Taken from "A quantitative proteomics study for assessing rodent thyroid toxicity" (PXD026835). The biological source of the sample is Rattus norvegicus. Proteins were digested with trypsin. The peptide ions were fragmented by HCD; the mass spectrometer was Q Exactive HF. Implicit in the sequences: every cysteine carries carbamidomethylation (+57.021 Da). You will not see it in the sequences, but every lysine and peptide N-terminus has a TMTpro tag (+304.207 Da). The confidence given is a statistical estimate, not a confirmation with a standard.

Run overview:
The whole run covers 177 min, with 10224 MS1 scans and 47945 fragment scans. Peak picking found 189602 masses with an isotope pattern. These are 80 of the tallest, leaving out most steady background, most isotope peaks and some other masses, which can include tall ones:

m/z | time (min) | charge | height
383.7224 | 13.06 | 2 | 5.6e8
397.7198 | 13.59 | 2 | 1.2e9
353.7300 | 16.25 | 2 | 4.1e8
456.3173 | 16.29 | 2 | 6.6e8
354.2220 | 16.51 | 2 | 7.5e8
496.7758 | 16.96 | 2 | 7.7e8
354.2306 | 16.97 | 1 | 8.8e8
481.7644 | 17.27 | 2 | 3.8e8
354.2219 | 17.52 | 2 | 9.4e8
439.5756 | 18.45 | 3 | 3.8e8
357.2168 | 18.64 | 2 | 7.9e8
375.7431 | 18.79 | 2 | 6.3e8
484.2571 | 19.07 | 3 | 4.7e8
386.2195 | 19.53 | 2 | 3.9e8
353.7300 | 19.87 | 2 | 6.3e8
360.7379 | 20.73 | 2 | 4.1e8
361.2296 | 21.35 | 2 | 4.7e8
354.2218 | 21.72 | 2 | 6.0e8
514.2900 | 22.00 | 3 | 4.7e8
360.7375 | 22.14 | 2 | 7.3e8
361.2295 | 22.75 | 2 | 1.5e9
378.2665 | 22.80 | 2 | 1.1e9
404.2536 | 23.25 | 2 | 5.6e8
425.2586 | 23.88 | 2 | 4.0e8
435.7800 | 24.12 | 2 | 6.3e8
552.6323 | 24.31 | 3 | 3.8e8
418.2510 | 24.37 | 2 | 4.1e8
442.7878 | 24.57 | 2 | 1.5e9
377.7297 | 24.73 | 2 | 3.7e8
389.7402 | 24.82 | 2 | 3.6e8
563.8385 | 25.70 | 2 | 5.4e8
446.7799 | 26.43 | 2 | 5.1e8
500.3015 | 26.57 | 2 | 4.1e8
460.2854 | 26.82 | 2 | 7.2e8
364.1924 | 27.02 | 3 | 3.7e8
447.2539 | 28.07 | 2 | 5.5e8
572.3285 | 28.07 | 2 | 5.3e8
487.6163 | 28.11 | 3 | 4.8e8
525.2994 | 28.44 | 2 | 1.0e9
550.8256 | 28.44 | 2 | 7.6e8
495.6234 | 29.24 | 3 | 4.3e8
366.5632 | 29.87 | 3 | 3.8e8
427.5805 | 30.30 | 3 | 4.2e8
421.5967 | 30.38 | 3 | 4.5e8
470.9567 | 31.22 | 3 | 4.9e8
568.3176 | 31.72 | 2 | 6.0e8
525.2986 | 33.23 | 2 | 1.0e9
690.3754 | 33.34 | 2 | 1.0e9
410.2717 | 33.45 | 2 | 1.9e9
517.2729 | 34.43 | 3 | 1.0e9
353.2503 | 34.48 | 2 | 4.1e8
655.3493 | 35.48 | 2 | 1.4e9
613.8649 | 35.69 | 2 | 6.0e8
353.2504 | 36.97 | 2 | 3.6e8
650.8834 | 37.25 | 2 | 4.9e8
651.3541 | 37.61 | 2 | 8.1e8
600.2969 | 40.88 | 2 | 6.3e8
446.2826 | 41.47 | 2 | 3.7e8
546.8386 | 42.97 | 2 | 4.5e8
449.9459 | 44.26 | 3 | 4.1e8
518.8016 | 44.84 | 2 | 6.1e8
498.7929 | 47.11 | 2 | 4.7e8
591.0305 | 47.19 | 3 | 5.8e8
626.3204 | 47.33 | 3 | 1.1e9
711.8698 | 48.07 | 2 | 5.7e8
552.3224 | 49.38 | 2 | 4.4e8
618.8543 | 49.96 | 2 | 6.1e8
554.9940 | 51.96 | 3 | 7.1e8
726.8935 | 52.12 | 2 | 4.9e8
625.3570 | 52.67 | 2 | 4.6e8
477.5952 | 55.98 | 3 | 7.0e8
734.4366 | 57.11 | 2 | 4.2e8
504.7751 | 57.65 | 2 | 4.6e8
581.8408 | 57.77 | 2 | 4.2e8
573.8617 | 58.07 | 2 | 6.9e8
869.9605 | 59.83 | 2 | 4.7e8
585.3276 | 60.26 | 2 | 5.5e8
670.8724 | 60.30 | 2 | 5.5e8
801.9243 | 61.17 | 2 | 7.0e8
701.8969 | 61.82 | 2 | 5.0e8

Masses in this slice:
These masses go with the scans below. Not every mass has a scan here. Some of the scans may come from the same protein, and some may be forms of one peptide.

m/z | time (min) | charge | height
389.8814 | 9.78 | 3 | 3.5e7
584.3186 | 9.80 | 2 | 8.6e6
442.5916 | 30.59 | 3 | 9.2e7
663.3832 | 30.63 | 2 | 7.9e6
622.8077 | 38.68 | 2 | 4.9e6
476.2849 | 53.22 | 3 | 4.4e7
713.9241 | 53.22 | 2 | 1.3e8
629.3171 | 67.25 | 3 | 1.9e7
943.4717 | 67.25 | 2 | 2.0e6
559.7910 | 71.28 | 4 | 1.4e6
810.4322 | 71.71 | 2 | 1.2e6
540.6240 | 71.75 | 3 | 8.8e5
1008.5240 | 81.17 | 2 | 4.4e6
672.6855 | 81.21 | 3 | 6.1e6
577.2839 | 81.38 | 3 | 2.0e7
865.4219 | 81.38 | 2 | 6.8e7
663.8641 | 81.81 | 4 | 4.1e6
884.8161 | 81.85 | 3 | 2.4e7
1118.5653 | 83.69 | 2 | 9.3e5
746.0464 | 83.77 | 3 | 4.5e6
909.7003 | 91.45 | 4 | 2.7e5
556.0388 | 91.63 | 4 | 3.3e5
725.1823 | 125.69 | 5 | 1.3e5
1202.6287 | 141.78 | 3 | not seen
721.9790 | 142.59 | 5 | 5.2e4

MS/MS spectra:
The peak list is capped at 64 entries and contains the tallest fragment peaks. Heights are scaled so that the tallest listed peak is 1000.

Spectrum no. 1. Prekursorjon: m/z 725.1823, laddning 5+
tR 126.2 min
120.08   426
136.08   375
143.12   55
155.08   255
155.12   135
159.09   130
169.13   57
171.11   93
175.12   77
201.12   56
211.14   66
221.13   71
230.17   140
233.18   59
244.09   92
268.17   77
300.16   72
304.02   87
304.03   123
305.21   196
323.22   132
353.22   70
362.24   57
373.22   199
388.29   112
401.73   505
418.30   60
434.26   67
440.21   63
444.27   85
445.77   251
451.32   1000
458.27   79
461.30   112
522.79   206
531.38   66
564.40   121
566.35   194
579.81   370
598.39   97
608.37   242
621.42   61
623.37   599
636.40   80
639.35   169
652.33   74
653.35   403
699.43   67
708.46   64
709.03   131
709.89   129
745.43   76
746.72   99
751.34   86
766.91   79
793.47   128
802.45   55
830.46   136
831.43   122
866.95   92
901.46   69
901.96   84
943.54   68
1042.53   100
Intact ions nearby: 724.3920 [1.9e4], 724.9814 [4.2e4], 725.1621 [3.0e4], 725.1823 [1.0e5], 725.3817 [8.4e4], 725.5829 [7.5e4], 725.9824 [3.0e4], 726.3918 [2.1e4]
Matched peaks: y1+ +K (451.32) | y2+ +D (566.35) | y3+ +G (623.37) | y5+ +GL (793.47) | y6++ +P (445.77) | y14++ (901.96) | b1+ +G (362.24) | b2+ +V (461.30) | b3+ +F (608.37) | b4+ +H (745.43) | b4++ (373.22) | b5+ +G (802.45) | b5++ (401.73) | b6++ +I (458.27) | b7++ +E (522.79) | b8++ +N (579.81) | b9++ +F (653.35) | b10++ +I (709.89) | b11++ +N (766.91) | b12++ +E (831.43) | b13++ +A (866.95) | b14-H2O++ (901.46) | int(GI-CO) (143.12) | int(PG) (155.08) | int(GI) (171.11) | int(SI) (201.12) | int(EN) (244.09) | int(PGL) (268.17) | int(GIE) (300.16) | int(PGLGD) (440.21) | imm F (120.08) | imm Y (136.08) | cleaved tag (305.21)
Leading candidate: GVFHGIENFINEASYMSILGM(ox)TPGLGDK
Match confidence: uncertain
Could also be: GVFHGIENFINEASYM(ox)SILGMTPGLGDK (uncertain)
The doubt is over which residue is modified.
From: Glutamate dehydrogenase 1, mitochondrial (Glud1, P10860)

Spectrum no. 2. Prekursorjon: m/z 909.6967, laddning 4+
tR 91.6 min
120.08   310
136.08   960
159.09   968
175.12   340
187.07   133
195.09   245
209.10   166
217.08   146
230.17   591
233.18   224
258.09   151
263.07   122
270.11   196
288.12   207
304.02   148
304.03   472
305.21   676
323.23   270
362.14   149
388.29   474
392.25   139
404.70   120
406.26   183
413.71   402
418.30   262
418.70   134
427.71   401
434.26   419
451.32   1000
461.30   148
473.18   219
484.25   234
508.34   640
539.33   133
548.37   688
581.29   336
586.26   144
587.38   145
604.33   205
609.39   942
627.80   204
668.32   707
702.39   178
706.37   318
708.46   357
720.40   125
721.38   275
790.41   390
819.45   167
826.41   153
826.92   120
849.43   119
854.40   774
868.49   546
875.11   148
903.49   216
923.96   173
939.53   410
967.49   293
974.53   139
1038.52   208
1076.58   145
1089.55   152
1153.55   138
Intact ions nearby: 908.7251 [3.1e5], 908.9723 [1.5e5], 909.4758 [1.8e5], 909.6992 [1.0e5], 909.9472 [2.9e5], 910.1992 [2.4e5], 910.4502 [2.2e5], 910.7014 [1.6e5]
Matched peaks: y1+ +K (451.32) | y2+ +G (508.34) | y3+ +T (609.39) | y4+ +V (708.46) | y5+ +C (868.49) | y6+ +A (939.53) | y7+ +H (1076.58) | y12++ (826.92) | y14++ +GH (923.96) | b1+ +E (434.26) | b2+ +M(ox) (581.29) | b3+ +S (668.32) | b4+ +W (854.40) | b5+ +I (967.49) | b6+ +A (1038.52) | b7+ +D (1153.55) | b3-CH4SO+ (604.33) | b4-CH4SO+ (790.41) | b5-CH4SO+ (903.49) | b6-CH4SO+ (974.53) | b7-CH4SO+ (1089.55) | a1+ (406.26) | a4+ (826.41) | int(AD) (187.07) | int(GH) (195.09) | int(AH) (209.10) | int(DT) (217.08) | int(ADT-H2O) (270.11) | int(ADT) (288.12) | int(GHYD) (473.18) | imm Y (136.08) | imm W (159.09) | cleaved tag (305.21)
Leading candidate: EM(ox)SWIADTYASTIGHYDINAHACVTGK
Match confidence: secure
From: Glutamate dehydrogenase 1, mitochondrial (Glud1, P10860)

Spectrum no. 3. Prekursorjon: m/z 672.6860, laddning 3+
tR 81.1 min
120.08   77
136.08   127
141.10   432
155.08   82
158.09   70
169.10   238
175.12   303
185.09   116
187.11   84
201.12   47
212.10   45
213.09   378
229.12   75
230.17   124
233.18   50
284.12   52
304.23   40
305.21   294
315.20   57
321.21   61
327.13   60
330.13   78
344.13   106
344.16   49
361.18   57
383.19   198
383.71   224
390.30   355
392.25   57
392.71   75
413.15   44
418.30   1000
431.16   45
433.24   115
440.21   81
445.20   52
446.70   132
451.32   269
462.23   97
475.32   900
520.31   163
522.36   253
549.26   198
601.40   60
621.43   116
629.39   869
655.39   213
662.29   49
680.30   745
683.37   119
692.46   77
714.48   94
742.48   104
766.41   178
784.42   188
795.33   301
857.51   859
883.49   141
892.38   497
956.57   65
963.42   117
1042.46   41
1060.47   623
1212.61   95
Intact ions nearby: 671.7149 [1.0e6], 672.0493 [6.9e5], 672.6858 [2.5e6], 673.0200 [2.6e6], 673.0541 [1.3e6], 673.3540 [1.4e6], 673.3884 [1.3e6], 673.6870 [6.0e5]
Matched peaks: y1+ +R (175.12) | y3+ +GE (361.18) | y4+ +T (462.23) | y5+ +S (549.26) | y6+ +M (680.30) | y7+ +D (795.33) | y8+ +P (892.38) | y8++ (446.70) | y9+ +A (963.42) | y10+ +P (1060.47) | b1+ +I (418.30) | b2+ +G (475.32) | b4+ +PG (629.39) | b5+ +I (742.48) | b6+ +D (857.51) | b7+ +V (956.57) | y1-NH3+ (158.09) | y3-NH3+ (344.16) | y4-NH3+ (445.20) | y6-H2O+ (662.29) | y10-H2O+ (1042.46) | a1+ (390.30) | a4+ (601.40) | a5+ (714.48) | int(PA-CO) (141.10) | int(GP) (155.08) | int(PA) (169.10) | int(PD-CO) (185.09) | int(ID-CO) (201.12) | int(GPG) (212.10) | int(PD) (213.09) | int(ID) (229.12) | int(APD) (284.12) | int(PDM) (344.13) | int(PGID) (383.19) | int(PDMS) (431.16) | cleaved tag (305.21)
Leading candidate: IGPGIDVPAPDMSTGER
Match confidence: secure
From: Glutamate dehydrogenase 1, mitochondrial (Glud1, P10860)

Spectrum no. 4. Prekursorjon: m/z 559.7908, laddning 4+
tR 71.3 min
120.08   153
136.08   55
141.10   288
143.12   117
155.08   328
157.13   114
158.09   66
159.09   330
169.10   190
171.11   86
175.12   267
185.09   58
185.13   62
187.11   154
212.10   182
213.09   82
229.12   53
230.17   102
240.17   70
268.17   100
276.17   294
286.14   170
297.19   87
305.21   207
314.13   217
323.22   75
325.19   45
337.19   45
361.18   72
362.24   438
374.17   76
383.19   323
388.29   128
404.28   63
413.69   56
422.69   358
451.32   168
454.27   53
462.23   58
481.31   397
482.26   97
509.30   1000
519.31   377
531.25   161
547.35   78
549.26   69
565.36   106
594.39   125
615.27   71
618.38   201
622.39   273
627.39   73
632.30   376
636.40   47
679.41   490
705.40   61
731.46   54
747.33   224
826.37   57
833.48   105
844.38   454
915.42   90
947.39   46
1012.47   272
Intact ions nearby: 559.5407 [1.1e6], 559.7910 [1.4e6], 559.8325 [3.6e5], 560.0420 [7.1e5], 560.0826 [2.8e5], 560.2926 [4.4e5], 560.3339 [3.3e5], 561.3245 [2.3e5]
Compared with scan 3, the neutral mass is about 220.10 Da heavier. Recurring here: that scan's y1+, y3+, y4+ and y5+.
Matched peaks: y1+ +R (175.12) | y3+ +GE (361.18) | y4+ +T (462.23) | y5+ +S (549.26) | b1+ +G (362.24) | b2+ +F (509.30) | b3+ +I (622.39) | b4+ +G (679.41) | b6+ +PG (833.48) | y1-NH3+ (158.09) | y5-H2O+ (531.25) | y6-CH4SO+ (632.30) | y7-CH4SO+ (747.33) | y8-CH4SO+ (844.38) | y9-CH4SO+ (915.42) | y10-CH4SO+ (1012.47) | a2+ (481.31) | a3+ (594.39) | int(GPG) (212.10) | int(IGP) (268.17) | int(GID) (286.14) | int(IGPG) (325.19) | int(PGID) (383.19) | int(PGIDV) (482.26) | imm F (120.08) | cleaved tag (305.21)
Leading candidate: GFIGPGIDVPAPDM(ox)STGER
Match confidence: probable
From: Glutamate dehydrogenase 1, mitochondrial (Glud1, P10860)

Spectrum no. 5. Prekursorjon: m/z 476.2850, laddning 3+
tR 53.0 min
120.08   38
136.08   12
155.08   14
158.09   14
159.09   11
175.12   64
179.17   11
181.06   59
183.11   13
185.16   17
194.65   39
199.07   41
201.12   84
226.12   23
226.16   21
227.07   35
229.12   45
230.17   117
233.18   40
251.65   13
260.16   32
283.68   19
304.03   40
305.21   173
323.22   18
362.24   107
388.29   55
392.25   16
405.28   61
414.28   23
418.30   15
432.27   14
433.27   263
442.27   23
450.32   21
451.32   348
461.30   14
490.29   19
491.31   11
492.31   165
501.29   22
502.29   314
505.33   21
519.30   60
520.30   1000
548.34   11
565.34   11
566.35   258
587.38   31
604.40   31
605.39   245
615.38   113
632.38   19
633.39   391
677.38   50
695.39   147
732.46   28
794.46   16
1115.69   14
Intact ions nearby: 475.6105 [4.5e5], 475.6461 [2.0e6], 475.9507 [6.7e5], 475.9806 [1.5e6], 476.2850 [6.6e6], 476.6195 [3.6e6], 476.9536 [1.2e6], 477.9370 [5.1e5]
Matched peaks: y1+ +K (451.32) | y1++ (226.16) | y2+ +D (566.35) | y2++ (283.68) | y3+ +E (695.39) | y4+ +V (794.46) | b1+ +G (362.24) | b2+ +A (433.27) | b3+ +S (520.30) | b4+ +I (633.39) | b5+ +V (732.46) | y2-H2O+ (548.34) | y3-H2O+ (677.38) | b3-H2O+ (502.29) | b4-H2O+ (615.38) | a2+ (405.28) | a3+ (492.31) | a4+ (605.39) | int(SI-H2O) (183.11) | int(SI) (201.12) | int(VE) (229.12) | cleaved tag (305.21)
Leading candidate: GASIVEDK
Match confidence: secure
From: Glutamate dehydrogenase 1, mitochondrial (Glud1, P10860)

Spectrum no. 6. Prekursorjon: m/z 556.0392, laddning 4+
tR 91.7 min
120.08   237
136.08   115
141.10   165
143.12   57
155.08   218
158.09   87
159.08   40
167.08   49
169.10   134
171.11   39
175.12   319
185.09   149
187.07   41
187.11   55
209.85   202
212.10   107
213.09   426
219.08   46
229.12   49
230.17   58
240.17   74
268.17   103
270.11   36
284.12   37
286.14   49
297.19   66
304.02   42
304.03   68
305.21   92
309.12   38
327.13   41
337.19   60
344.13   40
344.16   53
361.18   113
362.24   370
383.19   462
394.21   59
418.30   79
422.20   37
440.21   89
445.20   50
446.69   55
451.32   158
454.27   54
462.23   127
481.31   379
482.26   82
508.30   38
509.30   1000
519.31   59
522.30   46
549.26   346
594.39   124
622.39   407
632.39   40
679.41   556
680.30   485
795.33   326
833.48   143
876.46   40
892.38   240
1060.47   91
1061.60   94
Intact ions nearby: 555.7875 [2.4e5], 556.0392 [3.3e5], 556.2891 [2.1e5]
Matched peaks: y1+ +R (175.12) | y3+ +GE (361.18) | y4+ +T (462.23) | y5+ +S (549.26) | y6+ +M (680.30) | y7+ +D (795.33) | y8+ +P (892.38) | y8++ (446.69) | y10+ +PA (1060.47) | b1+ +G (362.24) | b2+ +F (509.30) | b3+ +I (622.39) | b4+ +G (679.41) | b6+ +PG (833.48) | b8+ +ID (1061.60) | y1-NH3+ (158.09) | y3-NH3+ (344.16) | y4-NH3+ (445.20) | a2+ (481.31) | a3+ (594.39) | int(PA-CO) (141.10) | int(IG-CO) (143.12) | int(GP) (155.08) | int(TG) (159.08) | int(PA) (169.10) | int(IG) (171.11) | int(PD-CO) (185.09) | int(GE) (187.07) | int(GPG) (212.10) | int(PD) (213.09) | int(MS) (219.08) | int(ID) (229.12) | int(IGP) (268.17) | int(APD) (284.12) | int(GID) (286.14) | int(PDM) (344.13) | int(PGID) (383.19) | int(PGIDV) (482.26) | imm F (120.08) | cleaved tag (305.21)
Leading candidate: GFIGPGIDVPAPDMSTGER picked at isotope +1
Match confidence: secure
From: Glutamate dehydrogenase 1, mitochondrial (Glud1, P10860)

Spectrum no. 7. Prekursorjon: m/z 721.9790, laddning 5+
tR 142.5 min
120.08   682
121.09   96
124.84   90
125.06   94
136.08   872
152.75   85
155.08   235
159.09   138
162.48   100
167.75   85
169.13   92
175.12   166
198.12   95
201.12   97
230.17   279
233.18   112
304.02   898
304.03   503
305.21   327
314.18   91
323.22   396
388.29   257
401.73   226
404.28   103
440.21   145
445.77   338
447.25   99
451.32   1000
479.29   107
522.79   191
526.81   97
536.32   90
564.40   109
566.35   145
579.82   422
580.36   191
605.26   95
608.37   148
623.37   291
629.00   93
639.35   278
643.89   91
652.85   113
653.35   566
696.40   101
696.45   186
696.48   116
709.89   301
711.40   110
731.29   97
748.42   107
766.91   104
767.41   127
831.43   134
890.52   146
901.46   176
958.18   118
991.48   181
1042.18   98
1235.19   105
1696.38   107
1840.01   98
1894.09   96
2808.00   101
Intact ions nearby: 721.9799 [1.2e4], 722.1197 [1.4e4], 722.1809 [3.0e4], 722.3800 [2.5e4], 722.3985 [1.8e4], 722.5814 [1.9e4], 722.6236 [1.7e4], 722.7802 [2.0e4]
Matched peaks: y1+ +K (451.32) | y2+ +D (566.35) | y3+ +G (623.37) | y6+ +PGL (890.52) | y6++ (445.77) | b3+ +GVF (608.37) | b5++ +HG (401.73) | b7++ +IE (522.79) | b8++ +N (579.82) | b9++ +F (653.35) | b10++ +I (709.89) | b11++ +N (766.91) | b12++ +E (831.43) | b14-H2O++ (901.46) | int(PG) (155.08) | int(SI) (201.12) | int(PGLGD) (440.21) | imm F (120.08) | imm Y (136.08) | cleaved tag (305.21) | b11++ iso1 (767.41)
Leading candidate: GVFHGIENFINEASYMSILGMTPGLGDK
Match confidence: probable
From: Glutamate dehydrogenase 1, mitochondrial (Glud1, P10860)

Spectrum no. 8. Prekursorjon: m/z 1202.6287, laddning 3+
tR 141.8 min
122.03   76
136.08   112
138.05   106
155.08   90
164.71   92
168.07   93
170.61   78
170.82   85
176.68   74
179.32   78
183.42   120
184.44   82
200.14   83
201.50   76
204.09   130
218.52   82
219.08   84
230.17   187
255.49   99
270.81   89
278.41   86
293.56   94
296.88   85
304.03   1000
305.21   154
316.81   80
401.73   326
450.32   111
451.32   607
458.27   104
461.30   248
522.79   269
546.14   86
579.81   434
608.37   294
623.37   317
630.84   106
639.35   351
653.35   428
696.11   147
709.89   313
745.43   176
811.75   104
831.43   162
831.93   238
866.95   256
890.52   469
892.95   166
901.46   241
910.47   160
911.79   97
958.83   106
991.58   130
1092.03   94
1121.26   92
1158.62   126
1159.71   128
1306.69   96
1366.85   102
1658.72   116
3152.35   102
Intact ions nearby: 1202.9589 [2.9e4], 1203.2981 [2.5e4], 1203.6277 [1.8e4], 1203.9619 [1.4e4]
Same neutral mass as scan 7, at another charge. Shared peaks include that scan's b7++, b8++, b9++, b10++, b12++, y1+, y3+ and y6+.
Matched peaks: y1+ +K (451.32) | y3+ +GD (623.37) | y6+ +PGL (890.52) | y7+ +T (991.58) | b2+ +GV (461.30) | b3+ +F (608.37) | b4+ +H (745.43) | b5++ +G (401.73) | b6++ +I (458.27) | b7++ +E (522.79) | b8+ +N (1158.62) | b8++ (579.81) | b9++ +F (653.35) | b10++ +I (709.89) | b12++ +NE (831.43) | b13++ +A (866.95) | b14++ +S (910.47) | b14-H2O++ (901.46) | b17-H2O++ (1092.03) | int(PG) (155.08) | int(MS) (219.08) | imm Y (136.08) | cleaved tag (305.21) | b12++ iso1 (831.93)
Leading candidate: GVFHGIENFINEASYMSILGMTPGLGDK
Match confidence: secure
From: Glutamate dehydrogenase 1, mitochondrial (Glud1, P10860)

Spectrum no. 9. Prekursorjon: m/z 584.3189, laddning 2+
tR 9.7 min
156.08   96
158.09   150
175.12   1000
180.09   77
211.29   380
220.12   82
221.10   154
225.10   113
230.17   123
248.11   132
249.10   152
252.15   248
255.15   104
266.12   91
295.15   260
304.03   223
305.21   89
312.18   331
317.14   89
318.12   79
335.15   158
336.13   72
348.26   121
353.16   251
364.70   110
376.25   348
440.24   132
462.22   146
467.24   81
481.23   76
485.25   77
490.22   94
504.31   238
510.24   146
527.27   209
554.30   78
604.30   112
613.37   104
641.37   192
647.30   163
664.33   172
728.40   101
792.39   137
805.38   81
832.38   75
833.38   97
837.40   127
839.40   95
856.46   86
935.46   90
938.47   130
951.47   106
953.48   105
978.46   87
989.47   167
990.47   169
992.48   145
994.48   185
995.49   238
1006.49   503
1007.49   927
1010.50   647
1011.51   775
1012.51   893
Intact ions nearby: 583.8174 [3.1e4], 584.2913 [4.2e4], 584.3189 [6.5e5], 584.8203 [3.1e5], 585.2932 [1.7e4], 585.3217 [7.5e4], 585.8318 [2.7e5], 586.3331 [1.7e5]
Matched peaks: y1+ +R (175.12) | y2+ +H (312.18) | y3+ +Q (440.24) | y4+ +S (527.27) | y5+ +H (664.33) | y6+ +Q (792.39) | b1+ +A (376.25) | b2+ +Q (504.31) | b3+ +H (641.37) | b4+ +S (728.40) | b4++ (364.70) | b5+ +Q (856.46) | y1-NH3+ (158.09) | y2-NH3+ (295.15) | y4-NH3+ (510.24) | y5-NH3+ (647.30) | a1+ (348.26) | a3+ (613.37) | int(QHS-H2O) (335.15) | int(QHS) (353.16) | int(HSQH) (490.22) | cleaved tag (305.21)
Leading candidate: AQHSQHR
Match confidence: secure
From: Glutamate dehydrogenase 1, mitochondrial (Glud1, P10860)

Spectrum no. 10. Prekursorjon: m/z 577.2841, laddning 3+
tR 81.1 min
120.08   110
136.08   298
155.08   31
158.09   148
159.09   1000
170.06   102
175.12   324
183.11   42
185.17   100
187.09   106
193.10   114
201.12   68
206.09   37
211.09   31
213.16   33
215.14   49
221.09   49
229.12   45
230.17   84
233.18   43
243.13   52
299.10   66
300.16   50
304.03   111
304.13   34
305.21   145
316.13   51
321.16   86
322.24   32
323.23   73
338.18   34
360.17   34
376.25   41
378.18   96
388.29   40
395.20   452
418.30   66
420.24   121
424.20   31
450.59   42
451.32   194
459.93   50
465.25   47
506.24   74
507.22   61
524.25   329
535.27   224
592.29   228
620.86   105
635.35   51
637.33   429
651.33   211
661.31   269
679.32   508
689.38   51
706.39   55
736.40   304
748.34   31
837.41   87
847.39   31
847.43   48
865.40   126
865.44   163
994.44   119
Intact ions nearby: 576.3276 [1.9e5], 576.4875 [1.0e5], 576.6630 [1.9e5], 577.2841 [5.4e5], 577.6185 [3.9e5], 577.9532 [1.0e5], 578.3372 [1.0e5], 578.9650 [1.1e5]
Matched peaks: y1+ +R (175.12) | y2+ +Y (338.18) | y3+ +G (395.20) | y4+ +E (524.25) | y5+ +I (637.33) | y6+ +V (736.40) | y7+ +E (865.44) | b1+ +D (420.24) | b2+ +D (535.27) | b3+ +G (592.29) | b4+ +S (679.32) | b5+ +W (865.40) | b6+ +E (994.44) | y1-NH3+ (158.09) | y2-NH3+ (321.16) | y3-NH3+ (378.18) | y4-H2O+ (506.24) | y4-NH3+ (507.22) | y7-H2O+ (847.43) | b4-H2O+ (661.31) | b5-H2O+ (847.39) | a4+ (651.33) | a5+ (837.41) | int(VI-CO) (185.17) | int(GY-CO) (193.10) | int(EV-CO) (201.12) | int(VI) (213.16) | int(IE-CO) (215.14) | int(GY) (221.09) | int(EV) (229.12) | int(IE) (243.13) | int(IEG) (300.16) | int(WE) (316.13) | imm Y (136.08) | imm W (159.09) | cleaved tag (305.21)
Leading candidate: DDGSWEVIEGYR
Match confidence: secure
From: Glutamate dehydrogenase 1, mitochondrial (Glud1, P10860)

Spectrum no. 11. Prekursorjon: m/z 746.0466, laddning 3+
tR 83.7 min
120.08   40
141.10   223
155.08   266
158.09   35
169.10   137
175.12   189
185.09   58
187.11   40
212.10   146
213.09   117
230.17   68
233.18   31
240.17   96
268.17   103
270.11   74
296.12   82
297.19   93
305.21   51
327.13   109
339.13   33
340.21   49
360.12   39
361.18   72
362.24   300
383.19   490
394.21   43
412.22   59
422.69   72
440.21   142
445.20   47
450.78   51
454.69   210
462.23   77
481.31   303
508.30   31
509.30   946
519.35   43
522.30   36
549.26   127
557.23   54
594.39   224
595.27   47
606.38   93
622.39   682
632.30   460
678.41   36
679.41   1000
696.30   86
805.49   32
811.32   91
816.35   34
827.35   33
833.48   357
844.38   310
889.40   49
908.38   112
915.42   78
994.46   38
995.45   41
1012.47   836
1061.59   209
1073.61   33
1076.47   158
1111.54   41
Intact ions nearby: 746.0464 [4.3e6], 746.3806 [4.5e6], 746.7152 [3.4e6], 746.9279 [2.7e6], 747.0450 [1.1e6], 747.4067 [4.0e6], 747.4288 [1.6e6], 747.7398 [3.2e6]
Same neutral mass as scan 4, in a different charge state, but 12 min later. The peaks in common include scan 4's b2+, b3+, b4+, b6+, y1+, y3+, y4+ and y5+.
Matched peaks: y1+ +R (175.12) | y3+ +GE (361.18) | y4+ +T (462.23) | y5+ +S (549.26) | y6+ +M(ox) (696.30) | y7+ +D (811.32) | y8+ +P (908.38) | y8++ (454.69) | y10+ +PA (1076.47) | b1+ +G (362.24) | b2+ +F (509.30) | b3+ +I (622.39) | b4+ +G (679.41) | b6+ +PG (833.48) | b8+ +ID (1061.59) | y1-NH3+ (158.09) | y4-NH3+ (445.20) | y6-CH4SO+ (632.30) | y8-CH4SO+ (844.38) | y8-CH4SO++ (422.69) | y9-CH4SO+ (915.42) | y10-CH4SO+ (1012.47) | y11-CH4SO+ (1111.54) | a2+ (481.31) | a3+ (594.39) | a6+ (805.49) | int(PA-CO) (141.10) | int(GP) (155.08) | int(PA) (169.10) | int(PD-CO) (185.09) | int(GPG) (212.10) | int(PD) (213.09) | int(IGP) (268.17) | int(PDM(ox)) (360.12) | int(PGID) (383.19) | imm F (120.08) | cleaved tag (305.21)
Leading candidate: GFIGPGIDVPAPDM(ox)STGER
Match confidence: secure
From: Glutamate dehydrogenase 1, mitochondrial (Glud1, P10860)

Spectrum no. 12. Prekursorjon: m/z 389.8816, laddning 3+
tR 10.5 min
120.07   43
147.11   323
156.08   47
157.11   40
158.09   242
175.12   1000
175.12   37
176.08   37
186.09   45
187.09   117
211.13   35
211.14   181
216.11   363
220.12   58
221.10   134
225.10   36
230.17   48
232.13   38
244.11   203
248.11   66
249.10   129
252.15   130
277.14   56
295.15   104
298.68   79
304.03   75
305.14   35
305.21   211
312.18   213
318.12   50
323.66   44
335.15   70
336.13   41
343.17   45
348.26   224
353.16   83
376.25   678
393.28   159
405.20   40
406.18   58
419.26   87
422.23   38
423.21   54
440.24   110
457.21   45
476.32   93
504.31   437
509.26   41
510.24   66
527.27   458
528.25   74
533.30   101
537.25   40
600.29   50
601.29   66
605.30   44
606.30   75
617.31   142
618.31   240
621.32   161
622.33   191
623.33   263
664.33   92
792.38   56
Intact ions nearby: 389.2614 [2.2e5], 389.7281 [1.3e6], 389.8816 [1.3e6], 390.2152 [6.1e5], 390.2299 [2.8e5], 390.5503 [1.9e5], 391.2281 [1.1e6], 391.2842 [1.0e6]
Same neutral mass as scan 9, in a different charge state. Recurring here: scan 9's b1+, b2+, y1+, y2+, y3+, y4+, y5+ and y6+.
Matched peaks: y1+ +R (175.12) | y2+ +H (312.18) | y3+ +Q (440.24) | y4+ +S (527.27) | y5+ +H (664.33) | y6+ +Q (792.38) | b1+ +A (376.25) | b2+ +Q (504.31) | y1-H2O+ (157.11) | y1-NH3+ (158.09) | y2-NH3+ (295.15) | y3-H2O+ (422.23) | y3-NH3+ (423.21) | y4-H2O+ (509.26) | y4-NH3+ (510.24) | y5-H2O++ (323.66) | a1+ (348.26) | a2+ (476.32) | int(HS) (225.10) | int(QHS-H2O) (335.15) | int(QHS) (353.16) | cleaved tag (305.21)
Leading candidate: AQHSQHR
Match confidence: secure
From: Glutamate dehydrogenase 1, mitochondrial (Glud1, P10860)

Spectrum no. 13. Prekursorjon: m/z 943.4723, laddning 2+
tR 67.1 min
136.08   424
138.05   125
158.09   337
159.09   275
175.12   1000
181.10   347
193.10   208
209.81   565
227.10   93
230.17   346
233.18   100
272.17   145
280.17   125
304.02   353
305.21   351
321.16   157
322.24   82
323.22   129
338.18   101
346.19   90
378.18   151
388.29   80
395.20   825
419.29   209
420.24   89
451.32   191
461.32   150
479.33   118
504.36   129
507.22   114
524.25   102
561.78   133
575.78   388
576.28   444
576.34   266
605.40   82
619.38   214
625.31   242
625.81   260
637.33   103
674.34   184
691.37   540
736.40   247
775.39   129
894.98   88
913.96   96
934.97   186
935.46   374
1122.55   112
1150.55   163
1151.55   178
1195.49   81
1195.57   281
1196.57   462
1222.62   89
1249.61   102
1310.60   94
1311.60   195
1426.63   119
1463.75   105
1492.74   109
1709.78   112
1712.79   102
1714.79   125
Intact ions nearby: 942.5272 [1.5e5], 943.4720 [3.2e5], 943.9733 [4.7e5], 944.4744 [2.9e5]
Compared with scan 10, the neutral mass is about 156.10 Da heavier. Recurring here: scan 10's y1+, y2+, y3+, y4+, y5+ and y6+. Moved by the same mass: that scan's b1+ to 576.34 (b2+ here), b2+ to 691.37 (b3+ here), b6+ to 1150.55 (b7+ here).
Matched peaks: y1+ +R (175.12) | y2+ +Y (338.18) | y3+ +G (395.20) | y4+ +E (524.25) | y5+ +I (637.33) | y6+ +V (736.40) | y10+ (1195.57) | y11+ +D (1310.60) | b1+ +R (461.32) | b2+ +D (576.34) | b3+ +D (691.37) | b7+ (1150.55) | b7++ (575.78) | b8+ +V (1249.61) | b8++ (625.31) | y1-NH3+ (158.09) | y2-NH3+ (321.16) | y3-NH3+ (378.18) | y4-NH3+ (507.22) | b3-NH3+ (674.34) | a7+ (1122.55) | p-NH3++ (934.97) | imm Y (136.08) | imm W (159.09) | cleaved tag (305.21) | b7++ iso1 (576.28) | b8++ iso1 (625.81) | p-NH3++ iso1 (935.46) | b7+ iso1 (1151.55)
Leading candidate: RDDGSWEVIEGYR
Match confidence: secure
From: Glutamate dehydrogenase 1, mitochondrial (Glud1, P10860)

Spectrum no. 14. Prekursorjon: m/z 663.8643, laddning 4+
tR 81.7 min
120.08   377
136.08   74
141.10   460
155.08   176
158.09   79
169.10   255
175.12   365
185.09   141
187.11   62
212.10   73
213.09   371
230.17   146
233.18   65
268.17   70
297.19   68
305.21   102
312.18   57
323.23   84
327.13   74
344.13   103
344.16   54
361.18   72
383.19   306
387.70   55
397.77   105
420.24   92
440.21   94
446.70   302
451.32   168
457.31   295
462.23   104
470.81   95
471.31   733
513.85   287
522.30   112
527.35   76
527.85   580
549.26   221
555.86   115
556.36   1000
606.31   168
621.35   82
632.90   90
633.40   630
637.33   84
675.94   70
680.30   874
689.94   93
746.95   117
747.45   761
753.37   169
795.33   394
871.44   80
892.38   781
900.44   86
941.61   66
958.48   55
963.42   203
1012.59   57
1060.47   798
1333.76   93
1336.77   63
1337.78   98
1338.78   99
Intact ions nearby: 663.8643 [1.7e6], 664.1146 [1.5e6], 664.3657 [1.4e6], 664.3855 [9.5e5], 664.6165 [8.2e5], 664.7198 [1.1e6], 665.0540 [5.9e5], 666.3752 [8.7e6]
Compared with scan 3, the neutral mass is about 636.39 Da heavier. The peaks in common include scan 3's y4+, y5+, y6+, y7+, y8+, y8++, y9+ and y10+.
Matched peaks: y1+ +R (175.12) | y3+ +GE (361.18) | y4+ +T (462.23) | y5+ +S (549.26) | y6+ +M (680.30) | y7+ +D (795.33) | y8+ +P (892.38) | y8++ (446.70) | y9+ +A (963.42) | y10+ +P (1060.47) | b2++ +KG (397.77) | b3+ +F (941.61) | b3++ (471.31) | b4++ +I (527.85) | b5++ +G (556.36) | b7++ +PG (633.40) | b8++ +I (689.94) | b9++ +D (747.45) | y1-NH3+ (158.09) | y3-NH3+ (344.16) | int(PA-CO) (141.10) | int(GP) (155.08) | int(PA) (169.10) | int(PD-CO) (185.09) | int(GPG) (212.10) | int(PD) (213.09) | int(IGP) (268.17) | int(PDM) (344.13) | int(PGID) (383.19) | imm F (120.08) | cleaved tag (305.21)
Leading candidate: KGFIGPGIDVPAPDMSTGER
Match confidence: secure
From: Glutamate dehydrogenase 1, mitochondrial (Glud1, P10860)

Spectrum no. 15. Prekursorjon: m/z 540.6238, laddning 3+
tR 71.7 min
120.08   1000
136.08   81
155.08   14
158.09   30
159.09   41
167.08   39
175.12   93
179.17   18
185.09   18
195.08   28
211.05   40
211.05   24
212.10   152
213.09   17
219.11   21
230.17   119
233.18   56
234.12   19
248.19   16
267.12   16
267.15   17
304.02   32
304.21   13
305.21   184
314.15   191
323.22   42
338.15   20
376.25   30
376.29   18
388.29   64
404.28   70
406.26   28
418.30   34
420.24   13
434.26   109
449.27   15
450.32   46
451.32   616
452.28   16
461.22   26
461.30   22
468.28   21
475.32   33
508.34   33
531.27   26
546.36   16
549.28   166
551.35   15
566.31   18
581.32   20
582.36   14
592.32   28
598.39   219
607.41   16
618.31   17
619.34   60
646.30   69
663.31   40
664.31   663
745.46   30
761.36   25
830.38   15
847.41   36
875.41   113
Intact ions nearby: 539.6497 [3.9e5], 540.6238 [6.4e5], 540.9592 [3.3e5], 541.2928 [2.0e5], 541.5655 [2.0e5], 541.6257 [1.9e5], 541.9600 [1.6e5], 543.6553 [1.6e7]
Matched peaks: y1+ +K (451.32) | y2+ +F (598.39) | y3+ +F (745.46) | b1+ +E (434.26) | b2+ +D (549.28) | b3+ +D (664.31) | b4+ +P (761.36) | b5+ +N (875.41) | b2-H2O+ (531.27) | b3-H2O+ (646.30) | a1+ (406.26) | a5+ (847.41) | int(DP-CO) (185.09) | int(PN) (212.10) | int(DP) (213.09) | imm F (120.08) | cleaved tag (305.21)
Leading candidate: EDDPNFFK
Match confidence: secure
From: Glutamate dehydrogenase 1, mitochondrial (Glud1, P10860)

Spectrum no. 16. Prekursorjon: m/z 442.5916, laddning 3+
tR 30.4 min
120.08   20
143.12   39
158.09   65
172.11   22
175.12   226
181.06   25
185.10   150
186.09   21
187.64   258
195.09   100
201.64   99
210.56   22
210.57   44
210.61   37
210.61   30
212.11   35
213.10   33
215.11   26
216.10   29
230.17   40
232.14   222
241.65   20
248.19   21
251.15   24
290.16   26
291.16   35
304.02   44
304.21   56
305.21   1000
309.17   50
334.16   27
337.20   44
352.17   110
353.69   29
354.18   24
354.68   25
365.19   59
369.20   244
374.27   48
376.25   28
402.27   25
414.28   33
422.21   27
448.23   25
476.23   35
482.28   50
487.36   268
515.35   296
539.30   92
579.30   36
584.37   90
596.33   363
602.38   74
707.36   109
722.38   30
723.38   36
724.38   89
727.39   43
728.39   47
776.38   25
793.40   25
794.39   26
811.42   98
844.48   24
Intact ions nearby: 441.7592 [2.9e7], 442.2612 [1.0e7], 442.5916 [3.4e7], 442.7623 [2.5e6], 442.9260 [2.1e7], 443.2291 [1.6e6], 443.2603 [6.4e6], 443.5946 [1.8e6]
Matched peaks: y1+ +R (175.12) | y2+ +G (232.14) | y3+ +H (369.20) | y3++ (185.10) | y4+ +I (482.28) | y4++ (241.65) | y5+ +G (539.30) | y6+ +G (596.33) | y7+ +Q (724.38) | y8+ +S (811.42) | b1+ +P (402.27) | b2+ +I (515.35) | b3+ +S (602.38) | b6+ +QGG (844.48) | y1-NH3+ (158.09) | y2-NH3+ (215.11) | y3-NH3+ (352.17) | y6-NH3+ (579.30) | y7-NH3+ (707.36) | y7-NH3++ (354.18) | y8-H2O+ (793.40) | y8-NH3+ (794.39) | b3-H2O+ (584.37) | a1+ (374.27) | a2+ (487.36) | int(QG) (186.09) | int(HG) (195.09) | int(SQ) (216.10) | int(IH) (251.15) | int(GGIH) (365.19) | cleaved tag (305.21)
Leading candidate: PISQGGIHGR
Match confidence: secure
From: Glutamate dehydrogenase 1, mitochondrial (Glud1, P10860)

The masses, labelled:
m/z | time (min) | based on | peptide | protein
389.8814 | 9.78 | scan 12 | AQHSQHR | Glud1
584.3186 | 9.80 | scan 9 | AQHSQHR | Glud1
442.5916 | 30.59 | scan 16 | PISQGGIHGR | Glud1
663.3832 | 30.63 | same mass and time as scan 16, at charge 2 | PISQGGIHGR | Glud1
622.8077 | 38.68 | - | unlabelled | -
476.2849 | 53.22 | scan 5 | GASIVEDK | Glud1
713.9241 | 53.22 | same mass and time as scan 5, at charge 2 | GASIVEDK | Glud1
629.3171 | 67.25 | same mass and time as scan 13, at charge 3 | RDDGSWEVIEGYR | Glud1
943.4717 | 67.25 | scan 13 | RDDGSWEVIEGYR | Glud1
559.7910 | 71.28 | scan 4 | GFIGPGIDVPAPDM(ox)STGER | Glud1
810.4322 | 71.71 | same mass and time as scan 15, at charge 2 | EDDPNFFK | Glud1
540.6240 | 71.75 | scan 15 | EDDPNFFK | Glud1
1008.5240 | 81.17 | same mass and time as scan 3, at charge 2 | IGPGIDVPAPDMSTGER | Glud1
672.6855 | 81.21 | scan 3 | IGPGIDVPAPDMSTGER | Glud1
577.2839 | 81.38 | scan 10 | DDGSWEVIEGYR | Glud1
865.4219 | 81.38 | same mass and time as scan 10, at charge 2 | DDGSWEVIEGYR | Glud1
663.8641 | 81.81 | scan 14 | KGFIGPGIDVPAPDMSTGER | Glud1
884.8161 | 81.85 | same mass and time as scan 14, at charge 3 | KGFIGPGIDVPAPDMSTGER | Glud1
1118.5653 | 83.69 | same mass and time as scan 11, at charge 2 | GFIGPGIDVPAPDM(ox)STGER | Glud1
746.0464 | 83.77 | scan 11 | GFIGPGIDVPAPDM(ox)STGER | Glud1
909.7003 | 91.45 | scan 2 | EM(ox)SWIADTYASTIGHYDINAHACVTGK | Glud1
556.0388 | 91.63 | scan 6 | GFIGPGIDVPAPDMSTGER picked at isotope +1 | Glud1
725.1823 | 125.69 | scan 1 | GVFHGIENFINEASYMSILGM(ox)TPGLGDK (site uncertain) | Glud1
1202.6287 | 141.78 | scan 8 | GVFHGIENFINEASYMSILGMTPGLGDK | Glud1
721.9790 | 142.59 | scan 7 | GVFHGIENFINEASYMSILGMTPGLGDK | Glud1

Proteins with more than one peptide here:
- Scans 1, 2, 3, 4, 5, 6, 7, 8, 9, 10, 11, 12, 13, 14, 15 and 16: 11 peptides of Glutamate dehydrogenase 1, mitochondrial (Glud1, P10860). These scans cover residues 61-68, 77-84, 124-143, 212-268 and 275-302 of its 558 residues.